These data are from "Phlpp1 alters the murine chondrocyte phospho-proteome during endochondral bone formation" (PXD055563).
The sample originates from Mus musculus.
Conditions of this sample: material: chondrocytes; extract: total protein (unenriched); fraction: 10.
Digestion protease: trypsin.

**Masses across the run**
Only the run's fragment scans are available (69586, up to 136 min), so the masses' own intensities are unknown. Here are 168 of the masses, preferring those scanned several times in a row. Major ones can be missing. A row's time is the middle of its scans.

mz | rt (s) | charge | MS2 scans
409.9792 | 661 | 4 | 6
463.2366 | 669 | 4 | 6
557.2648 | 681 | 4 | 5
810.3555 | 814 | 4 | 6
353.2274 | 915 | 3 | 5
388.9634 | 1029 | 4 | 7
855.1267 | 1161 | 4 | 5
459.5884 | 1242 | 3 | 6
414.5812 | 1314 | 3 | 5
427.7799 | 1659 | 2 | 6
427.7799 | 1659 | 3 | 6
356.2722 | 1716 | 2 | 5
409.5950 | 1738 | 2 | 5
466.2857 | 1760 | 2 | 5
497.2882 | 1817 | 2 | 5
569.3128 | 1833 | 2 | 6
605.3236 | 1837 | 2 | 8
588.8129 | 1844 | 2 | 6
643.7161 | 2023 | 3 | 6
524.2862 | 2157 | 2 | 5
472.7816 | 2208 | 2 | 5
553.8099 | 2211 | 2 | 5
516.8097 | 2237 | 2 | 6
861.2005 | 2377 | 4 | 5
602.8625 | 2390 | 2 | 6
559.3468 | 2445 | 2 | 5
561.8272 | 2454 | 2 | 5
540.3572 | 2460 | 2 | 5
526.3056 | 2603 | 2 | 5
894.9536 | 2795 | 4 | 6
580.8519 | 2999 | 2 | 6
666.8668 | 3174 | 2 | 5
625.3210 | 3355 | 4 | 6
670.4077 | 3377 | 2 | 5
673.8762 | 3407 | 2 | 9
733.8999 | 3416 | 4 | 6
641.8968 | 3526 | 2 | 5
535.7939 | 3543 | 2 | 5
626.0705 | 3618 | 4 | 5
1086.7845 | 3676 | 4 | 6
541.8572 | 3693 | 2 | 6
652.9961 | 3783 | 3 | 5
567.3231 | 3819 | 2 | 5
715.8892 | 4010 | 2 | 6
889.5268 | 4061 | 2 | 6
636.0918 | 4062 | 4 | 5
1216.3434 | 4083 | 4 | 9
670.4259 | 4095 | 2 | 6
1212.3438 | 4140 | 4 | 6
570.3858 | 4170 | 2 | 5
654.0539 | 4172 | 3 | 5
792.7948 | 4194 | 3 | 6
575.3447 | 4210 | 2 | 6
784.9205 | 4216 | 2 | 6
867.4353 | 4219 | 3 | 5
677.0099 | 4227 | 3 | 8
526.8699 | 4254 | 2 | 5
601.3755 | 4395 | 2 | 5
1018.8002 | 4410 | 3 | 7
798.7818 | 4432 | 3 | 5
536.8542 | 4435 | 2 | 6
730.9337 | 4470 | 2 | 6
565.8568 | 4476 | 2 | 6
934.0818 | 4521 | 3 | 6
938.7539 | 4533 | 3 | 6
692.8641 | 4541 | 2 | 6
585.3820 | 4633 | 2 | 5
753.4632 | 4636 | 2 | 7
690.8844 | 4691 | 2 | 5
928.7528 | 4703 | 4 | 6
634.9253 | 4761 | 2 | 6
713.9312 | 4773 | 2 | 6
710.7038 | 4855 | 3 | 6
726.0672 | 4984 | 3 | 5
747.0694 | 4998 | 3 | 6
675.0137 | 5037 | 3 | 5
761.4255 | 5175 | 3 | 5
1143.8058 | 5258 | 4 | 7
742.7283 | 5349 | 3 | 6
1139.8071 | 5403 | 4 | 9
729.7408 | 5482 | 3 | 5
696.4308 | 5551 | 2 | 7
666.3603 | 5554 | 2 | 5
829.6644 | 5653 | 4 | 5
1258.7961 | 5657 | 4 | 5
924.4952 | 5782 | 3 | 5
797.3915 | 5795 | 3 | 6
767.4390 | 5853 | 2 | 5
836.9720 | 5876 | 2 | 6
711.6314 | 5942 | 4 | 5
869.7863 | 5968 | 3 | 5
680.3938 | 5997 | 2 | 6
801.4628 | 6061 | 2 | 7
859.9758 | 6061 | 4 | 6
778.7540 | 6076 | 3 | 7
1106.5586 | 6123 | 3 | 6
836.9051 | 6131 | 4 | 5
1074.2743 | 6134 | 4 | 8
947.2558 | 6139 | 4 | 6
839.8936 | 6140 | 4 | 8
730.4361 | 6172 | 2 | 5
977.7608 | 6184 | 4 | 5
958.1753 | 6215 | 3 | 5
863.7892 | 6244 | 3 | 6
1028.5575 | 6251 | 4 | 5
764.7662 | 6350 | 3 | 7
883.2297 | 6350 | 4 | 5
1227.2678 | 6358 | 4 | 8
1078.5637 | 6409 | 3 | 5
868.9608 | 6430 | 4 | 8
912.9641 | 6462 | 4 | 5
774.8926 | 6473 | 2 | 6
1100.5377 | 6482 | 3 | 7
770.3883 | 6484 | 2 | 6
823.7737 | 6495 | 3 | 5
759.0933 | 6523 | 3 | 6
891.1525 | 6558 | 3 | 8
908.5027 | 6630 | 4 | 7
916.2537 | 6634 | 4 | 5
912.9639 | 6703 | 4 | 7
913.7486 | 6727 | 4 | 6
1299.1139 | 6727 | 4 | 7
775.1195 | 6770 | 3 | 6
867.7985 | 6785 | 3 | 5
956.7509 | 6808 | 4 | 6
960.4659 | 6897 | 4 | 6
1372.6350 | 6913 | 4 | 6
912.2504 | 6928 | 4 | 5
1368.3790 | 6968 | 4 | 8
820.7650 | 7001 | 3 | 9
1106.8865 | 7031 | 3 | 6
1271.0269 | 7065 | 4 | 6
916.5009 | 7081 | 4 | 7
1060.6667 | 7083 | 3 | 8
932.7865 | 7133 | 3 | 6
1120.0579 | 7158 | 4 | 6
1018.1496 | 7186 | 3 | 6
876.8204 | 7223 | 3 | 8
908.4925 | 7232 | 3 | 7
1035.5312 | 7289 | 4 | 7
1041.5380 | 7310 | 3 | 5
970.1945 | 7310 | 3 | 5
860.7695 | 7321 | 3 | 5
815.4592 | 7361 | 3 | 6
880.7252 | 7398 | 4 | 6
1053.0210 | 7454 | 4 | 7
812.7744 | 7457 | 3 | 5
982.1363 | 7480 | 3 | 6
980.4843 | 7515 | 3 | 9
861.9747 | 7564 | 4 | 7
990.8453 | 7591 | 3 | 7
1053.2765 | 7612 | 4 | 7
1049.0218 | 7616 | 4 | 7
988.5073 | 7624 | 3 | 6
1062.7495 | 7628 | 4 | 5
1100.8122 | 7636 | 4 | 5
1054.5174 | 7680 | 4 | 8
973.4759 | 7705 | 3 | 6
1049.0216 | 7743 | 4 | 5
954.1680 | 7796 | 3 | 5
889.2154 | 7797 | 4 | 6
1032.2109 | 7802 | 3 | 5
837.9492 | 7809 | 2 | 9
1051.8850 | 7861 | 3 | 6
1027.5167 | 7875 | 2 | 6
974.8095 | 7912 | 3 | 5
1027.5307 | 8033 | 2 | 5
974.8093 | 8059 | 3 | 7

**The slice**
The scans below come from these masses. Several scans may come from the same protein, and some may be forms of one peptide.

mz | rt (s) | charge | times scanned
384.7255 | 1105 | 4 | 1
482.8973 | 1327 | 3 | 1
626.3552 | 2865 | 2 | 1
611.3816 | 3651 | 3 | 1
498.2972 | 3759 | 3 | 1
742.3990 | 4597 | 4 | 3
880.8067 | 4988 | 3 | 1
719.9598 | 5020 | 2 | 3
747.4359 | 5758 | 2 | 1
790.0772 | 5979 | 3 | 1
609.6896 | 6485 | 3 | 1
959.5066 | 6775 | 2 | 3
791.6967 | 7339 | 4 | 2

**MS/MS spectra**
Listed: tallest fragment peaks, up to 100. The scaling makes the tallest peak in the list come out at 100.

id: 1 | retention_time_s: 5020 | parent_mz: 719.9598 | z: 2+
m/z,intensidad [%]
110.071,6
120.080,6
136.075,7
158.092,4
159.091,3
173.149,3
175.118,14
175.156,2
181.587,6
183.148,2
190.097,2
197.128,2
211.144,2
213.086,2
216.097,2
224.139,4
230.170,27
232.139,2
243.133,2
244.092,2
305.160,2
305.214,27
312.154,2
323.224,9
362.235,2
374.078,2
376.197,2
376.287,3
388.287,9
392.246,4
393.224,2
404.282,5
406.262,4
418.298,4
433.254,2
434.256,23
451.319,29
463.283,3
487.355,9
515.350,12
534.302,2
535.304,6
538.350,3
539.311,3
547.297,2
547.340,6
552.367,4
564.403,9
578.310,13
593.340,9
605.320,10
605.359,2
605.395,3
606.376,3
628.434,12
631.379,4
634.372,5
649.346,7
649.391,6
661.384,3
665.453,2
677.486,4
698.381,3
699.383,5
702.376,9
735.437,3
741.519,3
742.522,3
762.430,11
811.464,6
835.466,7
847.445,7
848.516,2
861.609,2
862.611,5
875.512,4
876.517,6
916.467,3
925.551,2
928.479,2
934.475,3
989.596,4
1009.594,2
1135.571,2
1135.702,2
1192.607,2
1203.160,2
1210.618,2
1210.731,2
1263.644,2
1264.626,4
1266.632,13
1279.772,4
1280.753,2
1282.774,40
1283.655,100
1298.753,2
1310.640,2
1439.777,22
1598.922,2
Peptide candidates: unknown

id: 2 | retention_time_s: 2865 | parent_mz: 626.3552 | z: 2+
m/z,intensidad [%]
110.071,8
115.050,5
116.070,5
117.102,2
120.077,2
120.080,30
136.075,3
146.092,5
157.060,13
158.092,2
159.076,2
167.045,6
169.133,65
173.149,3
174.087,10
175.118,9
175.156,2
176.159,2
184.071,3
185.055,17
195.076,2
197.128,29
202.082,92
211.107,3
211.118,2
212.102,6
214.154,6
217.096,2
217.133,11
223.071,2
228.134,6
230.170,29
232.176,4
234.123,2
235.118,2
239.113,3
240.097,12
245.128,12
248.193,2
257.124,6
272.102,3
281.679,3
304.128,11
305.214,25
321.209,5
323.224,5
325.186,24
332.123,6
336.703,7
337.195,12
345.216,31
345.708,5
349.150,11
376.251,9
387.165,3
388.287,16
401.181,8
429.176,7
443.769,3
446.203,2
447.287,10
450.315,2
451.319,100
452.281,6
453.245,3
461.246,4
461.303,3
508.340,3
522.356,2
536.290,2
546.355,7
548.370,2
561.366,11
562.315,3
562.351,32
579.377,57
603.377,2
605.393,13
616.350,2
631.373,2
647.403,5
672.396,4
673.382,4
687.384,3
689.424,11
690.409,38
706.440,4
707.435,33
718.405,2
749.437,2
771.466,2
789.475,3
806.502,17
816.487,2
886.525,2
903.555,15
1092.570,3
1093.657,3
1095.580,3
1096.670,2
Peptide candidates:
  SNFPVQQK[+304.2071] (0.99)
Fragment matches: 451.319 [y1]; 202.082 [b2]; 169.133 [int(PV-CO)]; 579.377 [y2]; 690.409 [y3-NH3]; 707.435 [y3]; 562.351 [y2-NH3]; 120.080 [imm F]; 197.128 [int(PV)]; 305.214 [tag ion]; 325.186 [int(PVQ)]; 806.502 [y4]; 185.055 [b2-NH3]; 903.555 [y5]; 245.128 [int(FP)]; 689.424 [y3-H2O]; 561.366 [y2-H2O]; 217.133 [int(FP-CO)]; 349.150 [b3]; 174.087 [a2]; 429.176 [b4-NH3]; 257.124 [int(QQ)]; 452.281 [y5 2+]; 228.134 [int(VQ)]; 332.123 [b3-NH3]; 789.475 [y4-NH3]; 184.071 [b2-H2O]; 443.769 [y5-NH3 2+]; 453.245 [int(PVQQ)]; 446.203 [b4]; 886.525 [y5-NH3]

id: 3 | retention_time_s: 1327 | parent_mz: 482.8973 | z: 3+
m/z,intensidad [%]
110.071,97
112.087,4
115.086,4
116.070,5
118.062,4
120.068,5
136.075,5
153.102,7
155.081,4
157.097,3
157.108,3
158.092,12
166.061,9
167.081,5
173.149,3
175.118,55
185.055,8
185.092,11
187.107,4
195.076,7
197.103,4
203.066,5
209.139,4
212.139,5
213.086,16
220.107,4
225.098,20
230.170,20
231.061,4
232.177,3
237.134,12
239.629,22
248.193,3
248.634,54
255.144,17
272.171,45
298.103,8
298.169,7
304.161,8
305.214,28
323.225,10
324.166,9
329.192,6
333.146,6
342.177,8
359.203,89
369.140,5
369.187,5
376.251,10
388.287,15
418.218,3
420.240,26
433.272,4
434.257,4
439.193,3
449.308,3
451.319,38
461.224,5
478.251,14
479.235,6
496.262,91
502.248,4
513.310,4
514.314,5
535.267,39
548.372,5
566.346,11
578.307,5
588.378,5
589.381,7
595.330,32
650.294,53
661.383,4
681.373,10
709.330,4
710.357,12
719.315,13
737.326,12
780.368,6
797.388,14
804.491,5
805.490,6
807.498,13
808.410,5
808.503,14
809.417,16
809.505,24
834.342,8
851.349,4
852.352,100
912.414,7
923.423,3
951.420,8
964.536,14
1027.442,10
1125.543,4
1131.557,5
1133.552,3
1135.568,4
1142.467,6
Peptide candidates:
  [+304.2071]-DDDSDVHSPR (0.99)
Fragment matches: 852.352 [b5]; 110.071 [imm H]; 496.262 [y4]; 359.203 [y3]; 175.118 [y1]; 248.634 [y4 2+]; 650.294 [b3]; 272.171 [y2]; 535.267 [b2]; 595.330 [y5]; 305.214 [tag ion]; 420.240 [b1]; 239.629 [y4-H2O 2+]; 225.098 [int(HS)]; 255.144 [y2-NH3]; 478.251 [y4-H2O]; 797.388 [y7]; 719.315 [b4-H2O]; 737.326 [b4]; 710.357 [y6]; 237.134 [int(VH)]; 158.092 [y1-NH3]; 185.092 [int(SP)]; 1027.442 [y9]; 324.166 [int(VHS)]; 342.177 [y3-NH3]; 185.055 [int(DS-H2O)]; 951.420 [b6]; 834.342 [b5-H2O]; 298.169 [y5 2+]; 912.414 [y8]; 479.235 [y4-NH3]; 780.368 [y7-NH3]; 167.081 [int(SP-H2O)]; 203.066 [int(DS)]; 578.307 [y5-NH3]; 112.087 [imm R-NH3]; 209.139 [int(VH-CO)]; 231.061 [int(DD)]; 709.330 [a4]; 197.103 [int(HS-CO)]; 439.193 [int(SDVH)]; 923.423 [a6]; 157.097 [int(SP-CO)]; 157.108 [y1-H2O]

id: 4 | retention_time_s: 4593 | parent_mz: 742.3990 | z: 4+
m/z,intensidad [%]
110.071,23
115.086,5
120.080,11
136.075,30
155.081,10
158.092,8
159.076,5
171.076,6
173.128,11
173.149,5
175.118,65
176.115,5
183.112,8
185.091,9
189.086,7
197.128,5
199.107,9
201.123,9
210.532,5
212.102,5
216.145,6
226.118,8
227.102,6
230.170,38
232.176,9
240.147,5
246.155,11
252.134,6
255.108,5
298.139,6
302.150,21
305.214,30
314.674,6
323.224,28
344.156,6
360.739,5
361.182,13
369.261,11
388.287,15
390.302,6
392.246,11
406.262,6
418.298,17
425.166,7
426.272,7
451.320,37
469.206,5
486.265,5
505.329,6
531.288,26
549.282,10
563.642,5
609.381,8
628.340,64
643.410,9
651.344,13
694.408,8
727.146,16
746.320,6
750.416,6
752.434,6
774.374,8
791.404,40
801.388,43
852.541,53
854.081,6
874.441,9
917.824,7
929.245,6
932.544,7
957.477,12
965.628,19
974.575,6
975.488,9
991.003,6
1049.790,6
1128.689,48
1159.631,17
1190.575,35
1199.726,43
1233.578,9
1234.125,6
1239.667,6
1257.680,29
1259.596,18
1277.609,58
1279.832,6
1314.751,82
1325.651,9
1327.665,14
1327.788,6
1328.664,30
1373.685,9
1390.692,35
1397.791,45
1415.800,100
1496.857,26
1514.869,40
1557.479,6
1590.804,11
Peptide candidates: unknown

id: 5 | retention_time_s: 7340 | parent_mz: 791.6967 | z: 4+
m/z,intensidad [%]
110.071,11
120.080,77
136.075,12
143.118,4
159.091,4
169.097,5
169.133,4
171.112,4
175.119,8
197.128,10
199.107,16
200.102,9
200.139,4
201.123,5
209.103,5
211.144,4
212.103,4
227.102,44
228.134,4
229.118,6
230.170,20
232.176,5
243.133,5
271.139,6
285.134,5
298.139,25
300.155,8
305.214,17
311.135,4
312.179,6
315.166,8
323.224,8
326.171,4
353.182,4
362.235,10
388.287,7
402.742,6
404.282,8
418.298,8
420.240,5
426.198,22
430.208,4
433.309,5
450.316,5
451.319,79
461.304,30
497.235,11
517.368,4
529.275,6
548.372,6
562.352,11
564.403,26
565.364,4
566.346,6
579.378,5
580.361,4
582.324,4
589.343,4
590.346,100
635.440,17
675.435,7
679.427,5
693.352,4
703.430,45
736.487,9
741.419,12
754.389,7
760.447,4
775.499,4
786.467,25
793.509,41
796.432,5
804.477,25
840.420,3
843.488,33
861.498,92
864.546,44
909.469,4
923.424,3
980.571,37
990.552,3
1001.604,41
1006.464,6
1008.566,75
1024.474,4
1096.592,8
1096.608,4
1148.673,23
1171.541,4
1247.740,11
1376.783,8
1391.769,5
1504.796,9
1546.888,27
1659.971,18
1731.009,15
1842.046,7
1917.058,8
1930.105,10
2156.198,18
Peptide candidates:
  [+304.2071]-GVEITGFPEAQALGLQ[+0.9840]VFHAGTALK[+304.2071] (0.98)
Fragment matches: 590.346 [b3]; 861.498 [b6]; 451.319 [y1]; 120.080 [imm F]; 1008.566 [b7]; 703.430 [b4]; 227.102 [int(PE)]; 864.546 [y6]; 793.509 [y5]; 1001.604 [y7]; 980.571 [a7]; 843.488 [b6-H2O]; 461.304 [b2]; 1546.888 [y12]; 564.403 [y2]; 804.477 [b5]; 298.139 [int(PEA)]; 786.467 [b5-H2O]; 1148.673 [y8]; 426.198 [int(PEAQ)]; 2156.198 [y18]; 1659.971 [y13]; 305.214 [tag ion]; 635.440 [y3]; 199.107 [int(PE-CO)]; 1731.009 [y14]; 110.071 [imm H]; 1247.740 [y9]; 497.235 [int(PEAQA)]; 562.352 [a3]; 362.235 [b1]; 1930.105 [y16]; 200.102 [int(AQ)]; 736.487 [y4]; 1504.796 [b12]; 300.155 [int(GLQ[+0.9840])]; 1376.783 [y10]; 1842.046 [y15-NH3]; 675.435 [a4]; 229.118 [int(VE)]; 271.139 [int(AQA)]; 433.309 [a2]; 285.134 [int(FH)]; 201.123 [int(VE-CO)]; 243.133 [int(EI)]; 209.103 [int(HA)]; 171.112 [int(LG)]; 775.499 [y5-H2O]; 143.118 [int(LG-CO)]; 990.552 [b7-H2O]

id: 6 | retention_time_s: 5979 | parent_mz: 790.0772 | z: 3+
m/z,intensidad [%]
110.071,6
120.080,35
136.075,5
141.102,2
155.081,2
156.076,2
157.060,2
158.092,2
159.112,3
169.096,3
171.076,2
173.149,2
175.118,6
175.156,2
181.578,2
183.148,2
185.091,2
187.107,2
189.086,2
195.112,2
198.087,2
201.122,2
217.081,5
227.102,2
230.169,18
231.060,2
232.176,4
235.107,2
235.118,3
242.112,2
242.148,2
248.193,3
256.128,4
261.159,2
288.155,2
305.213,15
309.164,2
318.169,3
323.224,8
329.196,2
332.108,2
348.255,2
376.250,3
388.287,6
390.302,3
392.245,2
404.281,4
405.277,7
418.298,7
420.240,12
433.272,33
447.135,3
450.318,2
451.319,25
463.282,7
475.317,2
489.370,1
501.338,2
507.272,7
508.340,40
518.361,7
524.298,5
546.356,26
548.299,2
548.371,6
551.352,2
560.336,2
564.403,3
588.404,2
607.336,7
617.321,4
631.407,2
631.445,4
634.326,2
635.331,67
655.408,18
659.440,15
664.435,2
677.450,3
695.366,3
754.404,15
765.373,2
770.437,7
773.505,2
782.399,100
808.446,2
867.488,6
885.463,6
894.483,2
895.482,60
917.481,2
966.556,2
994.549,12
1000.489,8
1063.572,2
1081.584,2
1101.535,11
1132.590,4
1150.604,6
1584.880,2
Peptide candidates:
  [+304.2071]-DSQFLVSSVTDDDFGK[+304.2071] (0.99)
Fragment matches: 782.399 [b4]; 635.331 [b3]; 895.482 [b5]; 508.340 [y2]; 120.080 [imm F]; 451.319 [y1]; 655.408 [y3]; 754.404 [a4]; 305.213 [tag ion]; 994.549 [b6]; 420.240 [b1]; 1101.535 [y7]; 1000.489 [y6]; 507.272 [b2]; 607.336 [a3]; 770.437 [y4]; 867.488 [a5]; 885.463 [y5]; 1150.604 [b8-H2O]; 217.081 [int(TD)]; 617.321 [b3-H2O]; 159.112 [int(VS-CO)]; 447.135 [int(TDDD)]; 169.096 [int(VS-H2O)]; 201.122 [int(VT)]; 332.108 [int(TDD)]; 187.107 [int(VS)]; 966.556 [a6]; 1063.572 [b7-H2O]; 261.159 [int(FL)]; 288.155 [int(SVT)]; 231.060 [int(DD)]; 392.245 [a1]; 189.086 [int(TD-CO)]; 1081.584 [b7]; 765.373 [b4-NH3]

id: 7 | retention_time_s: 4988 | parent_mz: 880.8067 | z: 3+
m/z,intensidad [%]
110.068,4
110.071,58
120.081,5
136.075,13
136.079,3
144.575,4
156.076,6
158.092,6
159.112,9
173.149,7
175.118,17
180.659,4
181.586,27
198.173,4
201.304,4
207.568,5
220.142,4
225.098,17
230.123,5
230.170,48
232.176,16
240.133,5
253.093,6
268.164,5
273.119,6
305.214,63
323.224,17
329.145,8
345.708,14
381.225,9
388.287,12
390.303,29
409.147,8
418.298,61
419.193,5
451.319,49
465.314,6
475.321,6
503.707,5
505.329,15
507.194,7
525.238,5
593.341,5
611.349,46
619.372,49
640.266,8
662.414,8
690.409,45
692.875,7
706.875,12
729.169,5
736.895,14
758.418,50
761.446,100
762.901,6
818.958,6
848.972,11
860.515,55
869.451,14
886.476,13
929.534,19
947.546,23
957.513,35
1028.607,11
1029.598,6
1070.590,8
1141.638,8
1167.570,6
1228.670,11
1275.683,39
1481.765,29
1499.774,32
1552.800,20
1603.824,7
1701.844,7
Peptide candidates:
  [+304.2071]-ISNAAVSVNDHSALAQFC[+57.0215]K[+304.2071] (0.99)
Fragment matches: 761.446 [b5]; 305.214 [tag ion]; 418.298 [b1]; 110.071 [imm H]; 860.515 [b6]; 758.418 [y3]; 619.372 [b3]; 451.319 [y1]; 611.349 [y2]; 690.409 [b4]; 1275.683 [b10]; 957.513 [y5]; 1499.774 [b12]; 390.303 [a1]; 1481.765 [b12-H2O]; 947.546 [b7]; 1552.800 [b13-H2O]; 929.534 [b7-H2O]; 225.098 [int(HS)]; 505.329 [b2]; 869.451 [y4-NH3]; 886.476 [y4]; 706.875 [b11 2+]; 1228.670 [y8]; 1028.607 [b8-H2O]; 1070.590 [y6]; 329.145 [int(VND)]; 1141.638 [y7]; 662.414 [a4]; 273.119 [int(SNA)]; 253.093 [int(DH)]; 593.341 [y2-H2O]; 120.081 [imm F]

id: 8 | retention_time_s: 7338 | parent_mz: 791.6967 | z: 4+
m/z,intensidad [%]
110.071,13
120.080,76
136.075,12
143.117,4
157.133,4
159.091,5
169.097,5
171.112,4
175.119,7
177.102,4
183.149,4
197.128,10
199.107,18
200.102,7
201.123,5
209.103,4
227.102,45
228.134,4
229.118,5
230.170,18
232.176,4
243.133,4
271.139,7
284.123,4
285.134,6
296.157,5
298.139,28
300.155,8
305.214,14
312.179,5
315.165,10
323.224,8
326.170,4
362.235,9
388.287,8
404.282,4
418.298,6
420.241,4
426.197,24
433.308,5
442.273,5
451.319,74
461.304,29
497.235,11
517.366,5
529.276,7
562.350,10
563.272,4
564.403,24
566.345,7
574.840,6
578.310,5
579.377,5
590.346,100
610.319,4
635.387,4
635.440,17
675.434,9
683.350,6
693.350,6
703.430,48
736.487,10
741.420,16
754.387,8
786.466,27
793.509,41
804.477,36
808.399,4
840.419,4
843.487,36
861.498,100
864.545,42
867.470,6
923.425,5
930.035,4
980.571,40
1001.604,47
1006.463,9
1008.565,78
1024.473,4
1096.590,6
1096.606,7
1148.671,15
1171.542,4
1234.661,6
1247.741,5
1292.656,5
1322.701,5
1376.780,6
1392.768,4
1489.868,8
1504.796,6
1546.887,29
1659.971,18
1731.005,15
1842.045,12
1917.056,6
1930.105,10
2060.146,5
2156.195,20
Same precursor as scan 5 and at about the same time. Shared peaks include that scan's y8, y9, y10, y12, y13, y14, y16 and y18.
Peptide candidates:
  [+304.2071]-GVEITGFPEAQALGLQ[+0.9840]VFHAGTALK[+304.2071] (0.99)
Fragment matches: 590.346 [b3]; 861.498 [b6]; 1008.565 [b7]; 120.080 [imm F]; 451.319 [y1]; 703.430 [b4]; 1001.604 [y7]; 227.102 [int(PE)]; 864.545 [y6]; 793.509 [y5]; 980.571 [a7]; 843.487 [b6-H2O]; 804.477 [b5]; 1546.887 [y12]; 461.304 [b2]; 298.139 [int(PEA)]; 786.466 [b5-H2O]; 564.403 [y2]; 426.197 [int(PEAQ)]; 2156.195 [y18]; 1659.971 [y13]; 199.107 [int(PE-CO)]; 635.440 [y3]; 1148.671 [y8]; 1731.005 [y14]; 305.214 [tag ion]; 110.071 [imm H]; 1842.045 [y15-NH3]; 497.235 [int(PEAQA)]; 1930.105 [y16]; 736.487 [y4]; 562.350 [a3]; 362.235 [b1]; 675.434 [a4]; 1489.868 [y11]; 300.155 [int(GLQ[+0.9840])]; 271.139 [int(AQA)]; 200.102 [int(AQ)]; 1376.780 [y10]; 1234.661 [b9]; 1504.796 [b12]; 574.840 [y8 2+]; 285.134 [int(FH)]; 229.118 [int(VE)]; 1247.741 [y9]; 201.123 [int(VE-CO)]; 433.308 [a2]; 243.133 [int(EI)]; 209.103 [int(HA)]; 930.035 [y15 2+]; 610.319 [int(PEAQAL)]; 171.112 [int(LG)]; 1392.768 [y24-H2O 2+]; 143.117 [int(LG-CO)]

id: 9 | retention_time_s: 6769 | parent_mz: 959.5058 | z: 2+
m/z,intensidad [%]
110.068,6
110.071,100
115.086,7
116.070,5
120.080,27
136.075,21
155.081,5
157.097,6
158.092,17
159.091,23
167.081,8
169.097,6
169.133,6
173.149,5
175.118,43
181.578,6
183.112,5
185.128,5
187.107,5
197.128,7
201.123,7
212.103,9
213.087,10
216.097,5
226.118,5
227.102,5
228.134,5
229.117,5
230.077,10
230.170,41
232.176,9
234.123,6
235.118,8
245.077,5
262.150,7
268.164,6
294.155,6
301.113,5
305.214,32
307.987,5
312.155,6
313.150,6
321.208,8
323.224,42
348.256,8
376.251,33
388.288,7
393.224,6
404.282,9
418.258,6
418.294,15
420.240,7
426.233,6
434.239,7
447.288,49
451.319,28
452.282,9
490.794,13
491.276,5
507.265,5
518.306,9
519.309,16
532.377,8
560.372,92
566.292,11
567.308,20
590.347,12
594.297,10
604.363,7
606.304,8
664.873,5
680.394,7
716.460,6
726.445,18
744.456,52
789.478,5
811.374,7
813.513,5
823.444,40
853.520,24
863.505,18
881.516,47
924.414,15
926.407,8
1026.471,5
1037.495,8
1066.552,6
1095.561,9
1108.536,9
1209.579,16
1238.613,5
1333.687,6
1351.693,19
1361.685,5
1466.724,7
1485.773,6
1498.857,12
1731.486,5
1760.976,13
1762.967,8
Peptide candidates:
  [+304.2071]-FDISVNDSVWYLR (0.70)
Fragment matches: 175.118 [y1]; 823.444 [y6]; 305.214 [tag ion]; 120.080 [imm F]; 159.091 [imm W]; 136.075 [imm Y]; 567.308 [b2]; 1351.693 [y11]; 158.092 [y1-NH3]; 452.282 [b1]; 1095.561 [b7]; 434.239 [y3-NH3]; 680.394 [b3]; 1466.724 [y12]; 1333.687 [y11-H2O]; 1238.613 [y10]

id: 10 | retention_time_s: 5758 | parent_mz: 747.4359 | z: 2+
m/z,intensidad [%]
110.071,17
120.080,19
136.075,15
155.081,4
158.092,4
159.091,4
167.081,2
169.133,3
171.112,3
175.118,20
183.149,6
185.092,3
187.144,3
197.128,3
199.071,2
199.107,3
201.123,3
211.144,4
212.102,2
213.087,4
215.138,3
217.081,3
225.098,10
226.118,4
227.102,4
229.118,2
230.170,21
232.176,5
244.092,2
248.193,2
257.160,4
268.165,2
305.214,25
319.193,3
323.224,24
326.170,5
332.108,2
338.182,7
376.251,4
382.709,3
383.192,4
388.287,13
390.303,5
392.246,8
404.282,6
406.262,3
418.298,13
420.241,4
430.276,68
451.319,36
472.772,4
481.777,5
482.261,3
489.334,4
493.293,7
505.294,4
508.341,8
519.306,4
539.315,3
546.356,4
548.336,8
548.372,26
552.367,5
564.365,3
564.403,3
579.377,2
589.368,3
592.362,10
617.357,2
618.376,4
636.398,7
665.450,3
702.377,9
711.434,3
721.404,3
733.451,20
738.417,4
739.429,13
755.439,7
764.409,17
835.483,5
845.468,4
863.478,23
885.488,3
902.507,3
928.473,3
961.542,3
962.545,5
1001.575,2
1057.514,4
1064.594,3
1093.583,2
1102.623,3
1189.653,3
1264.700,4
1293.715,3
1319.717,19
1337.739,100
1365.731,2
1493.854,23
Peptide candidates:
  [+304.2071]-STVFPLDGVVR (0.99)
Fragment matches: 430.276 [y4]; 305.214 [tag ion]; 1493.854 [prec]; 175.118 [y1]; 120.080 [imm F]; 739.429 [b4]; 592.362 [b3]; 392.246 [b1]; 755.439 [y7]; 493.293 [b2]; 326.170 [int(PLD)]; 257.160 [y2-NH3]; 383.192 [int(PLDG)]; 158.092 [y1-NH3]; 1102.623 [y10]; 482.261 [int(PLDGV)]; 902.507 [y8]; 564.365 [a3]; 885.488 [y8-NH3]; 1064.594 [b7]; 711.434 [a4]; 1001.575 [y9]

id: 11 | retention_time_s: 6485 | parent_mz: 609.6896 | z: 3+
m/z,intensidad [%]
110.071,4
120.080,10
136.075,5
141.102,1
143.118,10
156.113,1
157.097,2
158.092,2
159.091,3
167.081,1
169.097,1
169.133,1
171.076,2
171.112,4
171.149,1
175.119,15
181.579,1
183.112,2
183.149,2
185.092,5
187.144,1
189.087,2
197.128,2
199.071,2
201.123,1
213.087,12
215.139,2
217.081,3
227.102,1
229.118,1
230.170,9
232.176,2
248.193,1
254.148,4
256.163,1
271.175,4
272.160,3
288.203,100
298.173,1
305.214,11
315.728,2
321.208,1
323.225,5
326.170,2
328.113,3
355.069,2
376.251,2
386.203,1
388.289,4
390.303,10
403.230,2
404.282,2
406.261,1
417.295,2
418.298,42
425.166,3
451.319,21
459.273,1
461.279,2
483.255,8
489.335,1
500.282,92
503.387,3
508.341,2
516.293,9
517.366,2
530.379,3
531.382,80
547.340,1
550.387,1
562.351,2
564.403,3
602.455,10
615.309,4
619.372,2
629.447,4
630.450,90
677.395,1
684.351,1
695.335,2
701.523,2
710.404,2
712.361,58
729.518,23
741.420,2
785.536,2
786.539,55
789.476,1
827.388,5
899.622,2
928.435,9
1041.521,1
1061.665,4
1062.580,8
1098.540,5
Peptide candidates:
  [+304.2071]-LLVVGITDPDPDIR (0.99)
Fragment matches: 288.203 [y2]; 500.282 [y4]; 630.450 [b3]; 531.382 [b2]; 712.361 [y6]; 786.539 [b5]; 418.298 [b1]; 729.518 [b4]; 175.119 [y1]; 213.087 [int(DP)]; 305.214 [tag ion]; 390.303 [a1]; 143.118 [int(GI-CO)]; 602.455 [a3]; 928.435 [y8]; 483.255 [y4-NH3]; 185.092 [int(DP-CO)]; 827.388 [y7]; 1098.540 [y10]; 254.148 [int(GIT-H2O)]; 171.112 [int(GI)]; 615.309 [y5]; 271.175 [y2-NH3]; 272.160 [int(GIT)]; 503.387 [a2]; 425.166 [int(DPDP)]; 328.113 [int(DPD)]; 217.081 [int(TD)]; 197.128 [int(IT-H2O)]; 215.139 [int(IT)]; 326.170 [int(PDI)]; 157.097 [int(VG)]; 189.087 [int(TD-CO)]; 158.092 [y1-NH3]; 899.622 [b6]; 695.335 [y6-NH3]; 701.523 [a4]; 199.071 [int(TD-H2O)]; 403.230 [y3]; 256.163 [int(VVG)]; 187.144 [int(IT-CO)]; 201.123 [int(DI-CO)]; 386.203 [y3-NH3]; 229.118 [int(DI)]; 1041.521 [y9]

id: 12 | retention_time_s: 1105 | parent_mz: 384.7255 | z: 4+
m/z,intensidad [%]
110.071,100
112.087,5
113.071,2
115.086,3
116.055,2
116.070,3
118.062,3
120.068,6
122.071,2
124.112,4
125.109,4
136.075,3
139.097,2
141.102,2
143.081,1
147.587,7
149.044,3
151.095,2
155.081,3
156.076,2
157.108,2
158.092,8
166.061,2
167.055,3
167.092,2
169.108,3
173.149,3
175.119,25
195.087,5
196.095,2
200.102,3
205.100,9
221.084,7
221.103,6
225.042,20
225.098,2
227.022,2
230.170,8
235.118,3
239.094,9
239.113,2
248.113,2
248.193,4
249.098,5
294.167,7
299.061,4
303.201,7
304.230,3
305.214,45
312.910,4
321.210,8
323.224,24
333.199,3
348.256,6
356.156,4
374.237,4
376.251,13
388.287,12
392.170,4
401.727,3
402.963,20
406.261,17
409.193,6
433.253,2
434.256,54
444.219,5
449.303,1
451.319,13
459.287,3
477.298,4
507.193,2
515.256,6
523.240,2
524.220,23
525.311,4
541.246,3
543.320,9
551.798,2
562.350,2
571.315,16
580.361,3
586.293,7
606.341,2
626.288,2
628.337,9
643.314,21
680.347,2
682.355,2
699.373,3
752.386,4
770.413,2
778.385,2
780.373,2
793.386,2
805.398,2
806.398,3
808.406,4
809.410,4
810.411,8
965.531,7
Peptide candidates:
  RHDDK[+304.2071]EK[+304.2071] (0.65)
Fragment matches: 110.071 [imm H]; 305.214 [tag ion]; 524.220 [b4]; 451.319 [y1]; 205.100 [b3 2+]; 147.587 [b2 2+]; 294.167 [b2]; 409.193 [b3]; 112.087 [imm R-NH3]; 392.170 [b3-NH3]; 580.361 [y2]; 507.193 [b4-NH3]; 562.350 [y2-H2O]; 196.095 [b3-H2O 2+]

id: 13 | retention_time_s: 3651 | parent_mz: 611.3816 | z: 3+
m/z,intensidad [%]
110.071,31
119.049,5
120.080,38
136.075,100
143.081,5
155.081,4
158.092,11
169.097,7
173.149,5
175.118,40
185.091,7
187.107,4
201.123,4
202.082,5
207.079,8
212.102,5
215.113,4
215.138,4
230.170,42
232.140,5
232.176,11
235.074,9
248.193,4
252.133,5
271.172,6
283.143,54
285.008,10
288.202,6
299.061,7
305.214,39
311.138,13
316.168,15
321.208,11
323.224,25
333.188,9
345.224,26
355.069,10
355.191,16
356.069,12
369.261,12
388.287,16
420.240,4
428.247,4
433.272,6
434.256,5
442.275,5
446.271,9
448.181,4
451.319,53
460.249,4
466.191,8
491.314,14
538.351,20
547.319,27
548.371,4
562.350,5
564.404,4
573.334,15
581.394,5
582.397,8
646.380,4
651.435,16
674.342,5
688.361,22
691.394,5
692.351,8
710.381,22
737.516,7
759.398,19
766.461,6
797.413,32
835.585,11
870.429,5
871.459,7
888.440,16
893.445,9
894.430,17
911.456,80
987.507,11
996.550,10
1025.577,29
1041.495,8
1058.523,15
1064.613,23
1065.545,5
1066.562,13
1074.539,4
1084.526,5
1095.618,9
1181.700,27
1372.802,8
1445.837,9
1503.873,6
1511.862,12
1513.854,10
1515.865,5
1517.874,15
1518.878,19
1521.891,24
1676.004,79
Peptide candidates:
  [+304.2071]-K[+304.2071]VTEDLSK[+304.2071] (0.90)
Fragment matches: 451.319 [y1]; 305.214 [tag ion]; 1181.700 [b5]; 538.351 [y2]; 651.435 [y3]; 369.261 [b1 2+]; 996.550 [y6]; 1095.618 [y7]; 737.516 [b1]; 766.461 [y4]

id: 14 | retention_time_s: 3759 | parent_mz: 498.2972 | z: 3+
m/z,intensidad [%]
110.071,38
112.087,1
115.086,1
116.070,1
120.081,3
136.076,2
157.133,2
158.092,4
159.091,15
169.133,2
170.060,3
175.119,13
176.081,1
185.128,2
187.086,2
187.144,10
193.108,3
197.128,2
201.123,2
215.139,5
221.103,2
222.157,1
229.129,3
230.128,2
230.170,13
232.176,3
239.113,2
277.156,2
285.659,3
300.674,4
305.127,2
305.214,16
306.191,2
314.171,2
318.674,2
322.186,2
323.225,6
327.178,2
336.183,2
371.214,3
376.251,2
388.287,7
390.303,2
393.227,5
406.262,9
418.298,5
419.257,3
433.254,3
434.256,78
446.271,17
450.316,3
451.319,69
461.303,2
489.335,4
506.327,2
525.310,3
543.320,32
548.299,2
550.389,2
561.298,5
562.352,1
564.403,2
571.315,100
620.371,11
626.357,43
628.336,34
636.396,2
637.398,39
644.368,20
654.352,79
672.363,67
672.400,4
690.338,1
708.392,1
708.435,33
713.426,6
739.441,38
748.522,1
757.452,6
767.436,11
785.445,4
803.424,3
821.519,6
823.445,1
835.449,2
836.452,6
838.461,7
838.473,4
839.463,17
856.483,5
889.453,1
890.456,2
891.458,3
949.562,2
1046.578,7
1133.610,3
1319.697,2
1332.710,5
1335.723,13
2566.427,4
Peptide candidates:
  [+304.2071]-EHTLAWK[+304.2071] (0.99)
Fragment matches: 571.315 [b2]; 654.352 [b3-H2O]; 434.256 [b1]; 451.319 [y1]; 672.363 [b3]; 637.398 [y2]; 110.071 [imm H]; 708.435 [y3]; 543.320 [a2]; 644.368 [a3]; 305.214 [tag ion]; 159.091 [imm W]; 620.371 [y2-NH3]; 767.436 [b4-H2O]; 187.144 [int(TL-CO)]; 406.262 [a1]; 821.519 [y4]; 757.452 [a4]; 856.483 [b5]; 215.139 [int(TL)]; 393.227 [b4 2+]; 785.445 [b4]; 838.473 [b5-H2O]; 239.113 [int(HT)]; 221.103 [int(HT-H2O)]; 157.133 [int(LA-CO)]; 277.156 [b2-H2O 2+]; 197.128 [int(TL-H2O)]; 185.128 [int(LA)]

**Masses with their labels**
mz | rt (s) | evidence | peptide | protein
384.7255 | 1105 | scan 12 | RHDDK[+304.2071]EK[+304.2071] (uncertain) | Sorbs1, if the peptide is right
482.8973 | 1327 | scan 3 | [+304.2071]-DDDSDVHSPR | Sorbs1
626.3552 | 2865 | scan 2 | SNFPVQQK[+304.2071] | Gart
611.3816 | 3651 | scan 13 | [+304.2071]-K[+304.2071]VTEDLSK[+304.2071] | Mtor
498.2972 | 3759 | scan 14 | [+304.2071]-EHTLAWK[+304.2071] | Gart
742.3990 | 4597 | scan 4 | unknown | -
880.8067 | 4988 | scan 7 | [+304.2071]-ISNAAVSVNDHSALAQFC[+57.0215]K[+304.2071] | Gart
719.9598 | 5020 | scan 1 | unknown | -
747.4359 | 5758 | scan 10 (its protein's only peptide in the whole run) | [+304.2071]-STVFPLDGVVR | Mcm3ap (rests on one peptide)
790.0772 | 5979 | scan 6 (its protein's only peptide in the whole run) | [+304.2071]-DSQFLVSSVTDDDFGK[+304.2071] | Nfxl1 (rests on one peptide)
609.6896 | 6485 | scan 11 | [+304.2071]-LLVVGITDPDPDIR | Mtor
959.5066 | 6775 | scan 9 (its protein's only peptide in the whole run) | [+304.2071]-FDISVNDSVWYLR (uncertain) | Cert1, if the peptide is right (rests on one peptide)
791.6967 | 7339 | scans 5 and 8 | [+304.2071]-GVEITGFPEAQALGLQ[+0.9840]VFHAGTALK[+304.2071] | Gart

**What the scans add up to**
- Scans 2, 5, 7, 8 and 14: 4 peptides of Trifunctional purine biosynthetic protein adenosine-3 (Gart, Q64737). These scans cover residues 14-20, 45-63, 351-375 and 799-806 of its 1010 residues.
- Scans 11 and 13: 2 peptides of Serine/threonine-protein kinase mTOR (Mtor, Q9JLN9). These scans cover residues 659-672 and 1868-1875 of its 2549 residues.